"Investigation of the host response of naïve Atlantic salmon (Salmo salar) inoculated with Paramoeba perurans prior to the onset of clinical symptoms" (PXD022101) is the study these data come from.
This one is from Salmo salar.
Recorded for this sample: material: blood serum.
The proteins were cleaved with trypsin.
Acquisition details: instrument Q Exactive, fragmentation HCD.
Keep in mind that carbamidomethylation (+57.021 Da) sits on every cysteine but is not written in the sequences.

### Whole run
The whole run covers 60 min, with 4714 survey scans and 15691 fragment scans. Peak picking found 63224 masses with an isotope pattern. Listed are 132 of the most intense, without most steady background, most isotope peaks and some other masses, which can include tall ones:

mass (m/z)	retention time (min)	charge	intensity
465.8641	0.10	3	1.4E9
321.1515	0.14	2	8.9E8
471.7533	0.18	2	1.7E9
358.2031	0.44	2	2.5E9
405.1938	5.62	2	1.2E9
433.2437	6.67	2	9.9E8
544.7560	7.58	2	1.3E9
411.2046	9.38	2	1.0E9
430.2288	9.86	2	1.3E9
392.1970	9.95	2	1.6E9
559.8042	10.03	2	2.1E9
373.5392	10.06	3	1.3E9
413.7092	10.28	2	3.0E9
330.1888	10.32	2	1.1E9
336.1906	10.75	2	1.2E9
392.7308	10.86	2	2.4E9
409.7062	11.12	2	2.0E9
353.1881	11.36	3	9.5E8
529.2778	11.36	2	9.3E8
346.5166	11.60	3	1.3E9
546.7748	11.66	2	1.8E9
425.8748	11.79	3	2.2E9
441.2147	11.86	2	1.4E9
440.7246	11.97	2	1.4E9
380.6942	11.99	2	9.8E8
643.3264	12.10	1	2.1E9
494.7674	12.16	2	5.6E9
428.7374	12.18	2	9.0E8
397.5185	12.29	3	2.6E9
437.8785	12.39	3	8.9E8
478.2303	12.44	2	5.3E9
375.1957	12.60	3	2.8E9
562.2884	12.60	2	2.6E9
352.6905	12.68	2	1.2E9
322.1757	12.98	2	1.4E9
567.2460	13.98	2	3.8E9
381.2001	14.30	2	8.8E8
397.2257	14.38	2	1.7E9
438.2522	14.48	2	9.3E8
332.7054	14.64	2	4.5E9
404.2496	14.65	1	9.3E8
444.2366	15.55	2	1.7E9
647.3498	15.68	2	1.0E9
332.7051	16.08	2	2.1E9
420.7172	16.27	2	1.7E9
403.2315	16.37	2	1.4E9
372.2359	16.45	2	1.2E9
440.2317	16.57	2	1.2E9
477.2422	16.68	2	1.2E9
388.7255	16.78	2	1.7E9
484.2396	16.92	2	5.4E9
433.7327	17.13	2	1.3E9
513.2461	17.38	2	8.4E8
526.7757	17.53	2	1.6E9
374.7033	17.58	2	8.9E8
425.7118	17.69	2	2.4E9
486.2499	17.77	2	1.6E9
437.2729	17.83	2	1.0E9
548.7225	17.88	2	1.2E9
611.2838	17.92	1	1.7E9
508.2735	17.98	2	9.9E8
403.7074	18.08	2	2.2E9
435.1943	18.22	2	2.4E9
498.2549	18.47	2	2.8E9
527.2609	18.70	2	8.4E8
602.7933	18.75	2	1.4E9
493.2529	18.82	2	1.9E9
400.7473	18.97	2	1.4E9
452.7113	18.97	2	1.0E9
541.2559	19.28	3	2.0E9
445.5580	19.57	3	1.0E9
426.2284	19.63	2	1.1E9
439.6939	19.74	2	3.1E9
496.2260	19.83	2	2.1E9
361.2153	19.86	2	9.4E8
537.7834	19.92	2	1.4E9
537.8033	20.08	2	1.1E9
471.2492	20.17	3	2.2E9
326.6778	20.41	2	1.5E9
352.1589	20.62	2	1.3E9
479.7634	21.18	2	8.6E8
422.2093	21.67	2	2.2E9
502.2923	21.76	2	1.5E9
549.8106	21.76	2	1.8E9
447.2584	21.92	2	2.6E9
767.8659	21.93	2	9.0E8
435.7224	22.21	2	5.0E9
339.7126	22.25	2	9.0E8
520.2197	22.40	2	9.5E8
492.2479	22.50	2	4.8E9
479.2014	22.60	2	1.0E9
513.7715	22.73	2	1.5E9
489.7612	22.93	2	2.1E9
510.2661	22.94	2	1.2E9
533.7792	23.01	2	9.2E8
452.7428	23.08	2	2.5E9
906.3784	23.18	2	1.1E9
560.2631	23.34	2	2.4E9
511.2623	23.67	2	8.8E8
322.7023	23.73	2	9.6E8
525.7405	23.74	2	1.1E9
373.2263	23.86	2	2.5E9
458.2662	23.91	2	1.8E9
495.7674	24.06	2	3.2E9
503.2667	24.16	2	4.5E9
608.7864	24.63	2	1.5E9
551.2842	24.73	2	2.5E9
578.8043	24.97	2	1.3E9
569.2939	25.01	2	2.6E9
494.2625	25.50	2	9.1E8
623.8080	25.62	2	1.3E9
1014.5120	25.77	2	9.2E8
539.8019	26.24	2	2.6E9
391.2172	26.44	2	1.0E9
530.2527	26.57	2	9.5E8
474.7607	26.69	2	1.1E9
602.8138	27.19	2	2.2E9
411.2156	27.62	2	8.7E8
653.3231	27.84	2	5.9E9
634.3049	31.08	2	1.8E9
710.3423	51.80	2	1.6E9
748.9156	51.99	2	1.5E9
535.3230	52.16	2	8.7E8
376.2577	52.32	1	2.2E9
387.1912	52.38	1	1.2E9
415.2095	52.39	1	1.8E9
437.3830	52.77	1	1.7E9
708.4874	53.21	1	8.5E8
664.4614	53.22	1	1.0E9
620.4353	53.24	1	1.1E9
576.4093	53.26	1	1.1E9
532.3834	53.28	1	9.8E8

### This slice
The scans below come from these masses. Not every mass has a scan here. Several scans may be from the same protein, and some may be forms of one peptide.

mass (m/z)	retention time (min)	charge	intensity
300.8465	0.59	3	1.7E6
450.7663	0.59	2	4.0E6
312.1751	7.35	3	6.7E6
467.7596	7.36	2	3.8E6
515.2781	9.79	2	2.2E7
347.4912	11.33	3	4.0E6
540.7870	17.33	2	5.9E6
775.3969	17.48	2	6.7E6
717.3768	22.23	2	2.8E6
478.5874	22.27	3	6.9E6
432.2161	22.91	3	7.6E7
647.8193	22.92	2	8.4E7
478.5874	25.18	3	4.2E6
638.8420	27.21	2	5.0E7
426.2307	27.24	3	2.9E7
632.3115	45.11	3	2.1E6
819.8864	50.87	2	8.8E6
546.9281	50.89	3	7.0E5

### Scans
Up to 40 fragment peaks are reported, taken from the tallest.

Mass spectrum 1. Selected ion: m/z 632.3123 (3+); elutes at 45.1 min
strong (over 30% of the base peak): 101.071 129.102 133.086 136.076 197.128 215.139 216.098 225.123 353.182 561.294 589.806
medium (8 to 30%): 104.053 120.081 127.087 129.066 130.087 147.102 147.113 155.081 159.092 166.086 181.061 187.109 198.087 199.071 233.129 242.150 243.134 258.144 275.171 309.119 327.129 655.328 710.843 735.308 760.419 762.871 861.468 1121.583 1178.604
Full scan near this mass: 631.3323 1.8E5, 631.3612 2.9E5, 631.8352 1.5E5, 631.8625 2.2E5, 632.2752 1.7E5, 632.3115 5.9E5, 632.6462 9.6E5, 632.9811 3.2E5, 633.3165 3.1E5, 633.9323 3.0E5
Assignment: ELQSQMGPYTDELKQK
Estimated confidence: 0.99
Runners-up: none
From: a variant or close relative of Apolipoprotein A-IV-like (LOC106605691, A0A1S3RXT5)
Matched peaks: immonium Q (101.07), immonium M (104.05), int(GP-CO) (127.09), y1-H2O (129.10), y1-NH3 (130.09), immonium Y (136.08), y1 (147.11), int(GP) (155.08), int(QS-H2O) (198.09), a2 (215.14), int(QS) (216.10), b2-H2O (225.12), int(LQ) (242.15), b2 (243.13), y2-NH3 (258.14), y2 (275.17), b3-H2O (353.18), y9++ (561.29), y10++ (589.81), y11++ (655.33), y12-NH3++ (710.84), y6 (760.42), y13++ (762.87), y7 (861.47), y9 (1121.58), y10 (1178.60)

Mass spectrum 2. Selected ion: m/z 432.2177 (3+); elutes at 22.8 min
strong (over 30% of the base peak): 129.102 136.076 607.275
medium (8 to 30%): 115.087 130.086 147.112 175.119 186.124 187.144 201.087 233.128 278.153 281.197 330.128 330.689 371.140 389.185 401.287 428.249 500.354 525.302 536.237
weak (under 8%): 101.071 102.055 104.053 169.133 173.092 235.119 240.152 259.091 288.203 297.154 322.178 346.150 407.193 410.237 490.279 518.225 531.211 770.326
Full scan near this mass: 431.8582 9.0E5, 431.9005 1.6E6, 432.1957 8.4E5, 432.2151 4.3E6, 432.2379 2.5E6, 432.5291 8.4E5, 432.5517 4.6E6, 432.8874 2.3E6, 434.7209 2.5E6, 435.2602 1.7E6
Assignment: GKLEPYAEEMK
Estimated confidence: 0.99
Runners-up: none
From: a variant or close relative of Apolipoprotein A-IV-like (LOC106605691, A0A1S3RXT5)
Matched peaks: immonium E (102.06), immonium M (104.05), y1-H2O (129.10), y1-NH3 (130.09), immonium Y (136.08), y1 (147.11), int(AE-CO) (173.09), b2 (186.12), int(AE) (201.09), int(EE) (259.09), y2 (278.15), b3-H2O (281.20), int(AEE) (330.13), y3-H2O (389.19), y3 (407.19), b4-H2O (410.24), b4 (428.25), y4-H2O (518.23), b5 (525.30), y4 (536.24), y5 (607.28)

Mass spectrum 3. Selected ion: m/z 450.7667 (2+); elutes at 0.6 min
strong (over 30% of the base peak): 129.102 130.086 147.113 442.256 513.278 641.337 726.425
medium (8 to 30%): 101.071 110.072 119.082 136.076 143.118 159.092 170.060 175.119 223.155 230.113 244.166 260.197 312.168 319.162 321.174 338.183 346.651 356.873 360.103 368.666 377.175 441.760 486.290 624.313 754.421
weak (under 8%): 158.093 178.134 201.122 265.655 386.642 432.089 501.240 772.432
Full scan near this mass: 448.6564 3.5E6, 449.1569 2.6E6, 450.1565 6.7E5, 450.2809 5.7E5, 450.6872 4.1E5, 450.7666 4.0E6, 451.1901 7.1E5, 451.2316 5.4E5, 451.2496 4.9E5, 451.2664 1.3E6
Assignment: QRVEQLK
Estimated confidence: 0.95
Runners-up: none
From: Apolipoprotein A-IV-like (LOC106605691, A0A1S3RXT5)
Matched peaks: a1 (101.07), y1-H2O (129.10), y1-NH3 (130.09), y1 (147.11), y2 (260.20), b5-H2O++ (312.17), b5++ (321.17), prec-H2O++ (441.76), prec-NH3++ (442.26), b4 (513.28), b5-NH3 (624.31), b5 (641.34), a6 (726.43), b6 (754.42)

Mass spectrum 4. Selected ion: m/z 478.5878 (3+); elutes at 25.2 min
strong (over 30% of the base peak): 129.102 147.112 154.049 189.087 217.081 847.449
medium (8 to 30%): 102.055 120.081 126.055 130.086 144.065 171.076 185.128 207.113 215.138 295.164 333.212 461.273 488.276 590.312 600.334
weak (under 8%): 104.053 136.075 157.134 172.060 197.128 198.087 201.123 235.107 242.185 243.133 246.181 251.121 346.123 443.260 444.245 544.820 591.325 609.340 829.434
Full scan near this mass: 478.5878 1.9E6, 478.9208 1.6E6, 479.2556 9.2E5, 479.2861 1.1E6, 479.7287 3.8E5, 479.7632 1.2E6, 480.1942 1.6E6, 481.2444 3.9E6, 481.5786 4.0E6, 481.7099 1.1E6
Assignment: SEELKGSLEQSVK
Estimated confidence: 0.99
Runners-up: none
From: Apolipoprotein A-IV-like (LOC106605691, A0A1S3RXT5)
Matched peaks: immonium E (102.06), y1-H2O (129.10), y1-NH3 (130.09), y1 (147.11), a2 (189.09), int(SL) (201.12), int(EL-CO) (215.14), b2 (217.08), int(LK) (242.19), int(EL) (243.13), y2 (246.18), y3 (333.21), b3 (346.12), y4-H2O (443.26), y4-NH3 (444.25), y4 (461.27), y9++ (488.28), y10++ (544.82), y5 (590.31), y11-H2O++ (600.33), y11++ (609.34), y8-H2O (829.43), y8 (847.45)

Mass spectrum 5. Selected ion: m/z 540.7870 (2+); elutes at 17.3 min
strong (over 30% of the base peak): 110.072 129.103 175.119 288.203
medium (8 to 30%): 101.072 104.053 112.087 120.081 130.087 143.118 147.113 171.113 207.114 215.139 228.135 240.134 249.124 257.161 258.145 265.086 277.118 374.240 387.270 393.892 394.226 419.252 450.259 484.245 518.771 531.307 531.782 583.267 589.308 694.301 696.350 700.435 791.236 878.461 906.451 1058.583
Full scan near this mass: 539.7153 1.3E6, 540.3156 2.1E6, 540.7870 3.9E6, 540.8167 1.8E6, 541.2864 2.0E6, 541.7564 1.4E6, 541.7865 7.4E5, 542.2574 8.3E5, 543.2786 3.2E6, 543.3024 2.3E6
Assignment: ITQEAEVLR and a sodium ion in place of a proton (+21.982 Da), position not fixed by the fragments
Estimated confidence: 0.90
Runners-up: none
From: Apolipoprotein A-IV-like (LOC106605691, A0A1S3RXT5)
Matched peaks: immonium Q (101.07), immonium R-NH3 (112.09), y1 (175.12), b2 (215.14), y2 (288.20), y3 (387.27), y8++ (484.25), prec-H2O++ (531.78), b6 (694.30), a8 (878.46), b8 (906.45)

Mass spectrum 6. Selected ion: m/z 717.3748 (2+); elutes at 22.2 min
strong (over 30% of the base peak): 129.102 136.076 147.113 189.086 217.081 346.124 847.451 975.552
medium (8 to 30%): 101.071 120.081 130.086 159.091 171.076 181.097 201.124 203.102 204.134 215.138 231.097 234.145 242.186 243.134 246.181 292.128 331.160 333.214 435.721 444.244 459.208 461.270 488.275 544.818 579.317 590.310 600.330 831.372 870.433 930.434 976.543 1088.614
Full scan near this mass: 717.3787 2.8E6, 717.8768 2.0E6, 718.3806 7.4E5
Same neutral mass as scan 4, in a different charge state, but 3 min earlier. The peaks in common include that scan's y1, y2, y3, y4, y5, y8, y9++ and y10++.
Assignment: SEELKGSLEQSVK
Estimated confidence: 0.99
Runners-up: none
From: Apolipoprotein A-IV-like (LOC106605691, A0A1S3RXT5)
Matched peaks: immonium Q (101.07), y1-H2O (129.10), y1-NH3 (130.09), y1 (147.11), a2 (189.09), int(SL) (201.12), int(EL-CO) (215.14), b2 (217.08), int(LK) (242.19), int(EL) (243.13), y2 (246.18), y3 (333.21), b3 (346.12), y4-NH3 (444.24), b4 (459.21), y4 (461.27), y9++ (488.28), y10++ (544.82), y5 (590.31), y11-H2O++ (600.33), y8 (847.45), y9 (975.55)

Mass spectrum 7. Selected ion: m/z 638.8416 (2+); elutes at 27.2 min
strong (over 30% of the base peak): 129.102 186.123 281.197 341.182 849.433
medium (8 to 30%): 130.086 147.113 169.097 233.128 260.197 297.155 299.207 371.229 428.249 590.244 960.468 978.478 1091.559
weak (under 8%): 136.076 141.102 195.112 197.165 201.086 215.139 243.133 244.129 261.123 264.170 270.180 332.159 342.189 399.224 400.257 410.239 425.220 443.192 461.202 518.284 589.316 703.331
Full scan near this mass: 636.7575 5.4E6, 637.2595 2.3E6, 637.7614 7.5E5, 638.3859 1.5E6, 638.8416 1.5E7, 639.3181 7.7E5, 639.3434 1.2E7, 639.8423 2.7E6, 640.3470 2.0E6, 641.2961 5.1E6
Assignment: GKLEPYAEEIK
Estimated confidence: 0.99
Runners-up: none
From: Apolipoprotein A-IV-like (LOC106605691, A0A1S3RXT5)
Matched peaks: y1-H2O (129.10), y1-NH3 (130.09), immonium Y (136.08), y1 (147.11), b2-NH3 (169.10), b2 (186.12), int(AE) (201.09), int(LE-CO) (215.14), int(PY-CO) (233.13), int(LE) (243.13), y2 (260.20), int(PY) (261.12), b3-H2O (281.20), b3 (299.21), int(PYA) (332.16), y3-H2O (371.23), a4 (400.26), b4-H2O (410.24), y7++ (425.22), b4 (428.25), int(EPYA) (461.20), y4 (518.28), y5 (589.32), int(PYAEE) (590.24), int(PYAEEI) (703.33), y7 (849.43), y8-H2O (960.47), y8 (978.48), y9 (1091.56)

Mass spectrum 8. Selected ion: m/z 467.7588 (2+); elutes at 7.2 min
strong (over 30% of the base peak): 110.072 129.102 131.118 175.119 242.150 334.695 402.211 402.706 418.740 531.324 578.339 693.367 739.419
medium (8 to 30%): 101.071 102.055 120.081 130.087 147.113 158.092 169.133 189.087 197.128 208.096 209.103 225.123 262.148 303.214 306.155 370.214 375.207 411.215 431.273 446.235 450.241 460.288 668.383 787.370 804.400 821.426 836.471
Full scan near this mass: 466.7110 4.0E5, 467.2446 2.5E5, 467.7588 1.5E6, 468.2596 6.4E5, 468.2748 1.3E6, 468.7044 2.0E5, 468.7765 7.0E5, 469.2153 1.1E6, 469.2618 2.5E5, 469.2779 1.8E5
Assignment: LQDFQKR
Estimated confidence: 0.99
Runners-up: none
From: a variant or close relative of Apolipoprotein A-IV-like (LOC106605691, A0A1S3RXT5)
Matched peaks: immonium Q (101.07), immonium F (120.08), y1-NH3 (158.09), y1 (175.12), b2-NH3 (225.12), b2 (242.15), y2 (303.21), y6-H2O++ (402.21), y6-NH3++ (402.71), y6++ (411.22), y3 (431.27), y4 (578.34), y5 (693.37), y6-NH3 (804.40), y6 (821.43)
Probably mixed in: VPAHAVVSR, 2+, precursor 468.27. Ions: b2 (197.13), y4 (460.29), y5 (531.32), y6 (668.38), y7 (739.42), y8 (836.47)

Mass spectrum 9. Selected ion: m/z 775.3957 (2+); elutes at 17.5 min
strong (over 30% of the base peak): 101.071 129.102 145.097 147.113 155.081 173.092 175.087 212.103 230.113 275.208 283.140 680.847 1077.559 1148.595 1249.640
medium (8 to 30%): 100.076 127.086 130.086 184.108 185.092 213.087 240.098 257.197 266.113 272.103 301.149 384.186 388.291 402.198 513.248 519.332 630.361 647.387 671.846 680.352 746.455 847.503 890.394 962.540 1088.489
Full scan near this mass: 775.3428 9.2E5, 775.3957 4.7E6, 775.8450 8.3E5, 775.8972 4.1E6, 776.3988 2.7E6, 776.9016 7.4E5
Assignment: ATQTADDTVQMIKK
Estimated confidence: 0.99
Runners-up: none
From: a variant or close relative of Apolipoprotein A-IV-like (LOC106605691, A0A1S3RXT5)
Matched peaks: immonium Q (101.07), y1-H2O (129.10), y1-NH3 (130.09), a2 (145.10), y1 (147.11), b2-H2O (155.08), b2 (173.09), int(TQ-H2O) (212.10), int(TQ) (230.11), y2-H2O (257.20), y2 (275.21), b3-H2O (283.14), b3 (301.15), b4-H2O (384.19), y3 (388.29), b4 (402.20), y4 (519.33), y5-NH3 (630.36), y5 (647.39), y12-H2O++ (680.35), y12-NH3++ (680.85), y6 (746.46), y7 (847.50), y8 (962.54), y9 (1077.56), y10 (1148.60), y11 (1249.64)

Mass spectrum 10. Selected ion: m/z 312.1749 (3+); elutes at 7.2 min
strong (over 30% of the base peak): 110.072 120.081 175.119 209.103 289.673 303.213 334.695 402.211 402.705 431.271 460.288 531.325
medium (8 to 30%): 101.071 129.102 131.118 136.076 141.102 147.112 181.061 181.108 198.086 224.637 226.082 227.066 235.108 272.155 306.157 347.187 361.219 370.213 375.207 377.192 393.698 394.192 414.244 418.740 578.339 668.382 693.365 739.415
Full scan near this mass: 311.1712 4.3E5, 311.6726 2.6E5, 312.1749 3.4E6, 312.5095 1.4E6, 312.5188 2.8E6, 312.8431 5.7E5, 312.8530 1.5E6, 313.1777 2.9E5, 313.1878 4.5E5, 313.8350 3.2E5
The same neutral mass as scan 8, in a different charge state and at about the same time. Recurring here: that scan's y1, y2, y3, y4 and y5.
Assignment: LQDFQKR
Estimated confidence: 0.99
Runners-up: none
From: a variant or close relative of Apolipoprotein A-IV-like (LOC106605691, A0A1S3RXT5)
Matched peaks: immonium Q (101.07), immonium F (120.08), y1 (175.12), y4++ (289.67), y2 (303.21), y5++ (347.19), y6-H2O++ (402.21), y6-NH3++ (402.71), y3-NH3 (414.24), y3 (431.27), y4 (578.34), y5 (693.37)
Probably mixed in: VPAHAVVSR, 3+, precursor 312.52. Ions: y3 (361.22), y4 (460.29), y5 (531.33), y6 (668.38), y7 (739.42)

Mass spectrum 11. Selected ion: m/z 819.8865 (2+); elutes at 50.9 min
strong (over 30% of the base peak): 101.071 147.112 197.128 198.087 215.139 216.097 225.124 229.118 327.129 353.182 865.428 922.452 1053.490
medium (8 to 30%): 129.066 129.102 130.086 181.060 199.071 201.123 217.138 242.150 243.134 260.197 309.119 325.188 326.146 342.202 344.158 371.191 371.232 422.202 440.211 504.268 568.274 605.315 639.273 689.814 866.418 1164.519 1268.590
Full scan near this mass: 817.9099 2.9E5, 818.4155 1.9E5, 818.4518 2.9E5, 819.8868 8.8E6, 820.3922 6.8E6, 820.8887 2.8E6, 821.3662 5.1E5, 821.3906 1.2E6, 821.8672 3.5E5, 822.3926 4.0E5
Against scan 1, the neutral mass is about 256.16 Da lighter. Shared peaks include scan 1's b2 and y1. Shifted by that mass: scan 1's y6 to 504.27 (y4 here), y7 to 605.32 (y5 here), y9 to 865.43 (y7 here), y10 to 922.45 (y8 here).
Assignment: ELQSQMGPYTDELK
Estimated confidence: 0.99
Runners-up: none
From: a variant or close relative of Apolipoprotein A-IV-like (LOC106605691, A0A1S3RXT5)
Matched peaks: immonium Q (101.07), y1-H2O (129.10), y1-NH3 (130.09), y1 (147.11), int(QS-H2O) (198.09), a2 (215.14), int(QS) (216.10), b2-H2O (225.12), int(LQ) (242.15), b2 (243.13), y2 (260.20), int(QSQ-H2O) (326.15), int(QSQ) (344.16), b3-H2O (353.18), b3 (371.19), y3-H2O (371.23), b4-H2O (440.21), y4 (504.27), b5-H2O (568.27), y5 (605.32), y12-H2O++ (689.81), y7 (865.43), y8 (922.45), y9 (1053.49), y10-NH3 (1164.52), y11 (1268.59)

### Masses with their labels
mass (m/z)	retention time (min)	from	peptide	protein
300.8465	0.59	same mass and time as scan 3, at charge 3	QRVEQLK	Apolipoprotein A-IV-like (A0A1S3RXT5)
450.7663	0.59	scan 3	QRVEQLK	Apolipoprotein A-IV-like (A0A1S3RXT5)
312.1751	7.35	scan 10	LQDFQKR	a variant or close relative of Apolipoprotein A-IV-like (A0A1S3RXT5)
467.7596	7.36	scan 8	LQDFQKR	a variant or close relative of Apolipoprotein A-IV-like (A0A1S3RXT5)
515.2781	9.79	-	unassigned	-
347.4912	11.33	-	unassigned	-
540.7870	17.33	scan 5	ITQEAEVLR plus a sodium ion in place of a proton (+21.982 Da), site not determined	Apolipoprotein A-IV-like (A0A1S3RXT5)
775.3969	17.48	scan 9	ATQTADDTVQMIKK	a variant or close relative of Apolipoprotein A-IV-like (A0A1S3RXT5)
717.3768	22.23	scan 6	SEELKGSLEQSVK	Apolipoprotein A-IV-like (A0A1S3RXT5)
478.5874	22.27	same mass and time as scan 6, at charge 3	SEELKGSLEQSVK	Apolipoprotein A-IV-like (A0A1S3RXT5)
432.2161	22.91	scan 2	GKLEPYAEEMK	a variant or close relative of Apolipoprotein A-IV-like (A0A1S3RXT5)
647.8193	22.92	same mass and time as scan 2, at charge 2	GKLEPYAEEMK	a variant or close relative of Apolipoprotein A-IV-like (A0A1S3RXT5)
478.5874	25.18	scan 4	SEELKGSLEQSVK	Apolipoprotein A-IV-like (A0A1S3RXT5)
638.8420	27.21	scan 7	GKLEPYAEEIK	Apolipoprotein A-IV-like (A0A1S3RXT5)
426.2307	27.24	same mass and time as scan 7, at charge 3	GKLEPYAEEIK	Apolipoprotein A-IV-like (A0A1S3RXT5)
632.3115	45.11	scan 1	ELQSQMGPYTDELKQK	a variant or close relative of Apolipoprotein A-IV-like (A0A1S3RXT5)
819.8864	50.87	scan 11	ELQSQMGPYTDELK	a variant or close relative of Apolipoprotein A-IV-like (A0A1S3RXT5)
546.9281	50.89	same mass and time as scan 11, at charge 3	ELQSQMGPYTDELK	a variant or close relative of Apolipoprotein A-IV-like (A0A1S3RXT5)

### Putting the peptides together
- Scans 1, 2, 3, 4, 5, 6, 7, 8, 9, 10 and 11: 9 peptides of Apolipoprotein A-IV-like (LOC106605691, A0A1S3RXT5) or of its close relatives.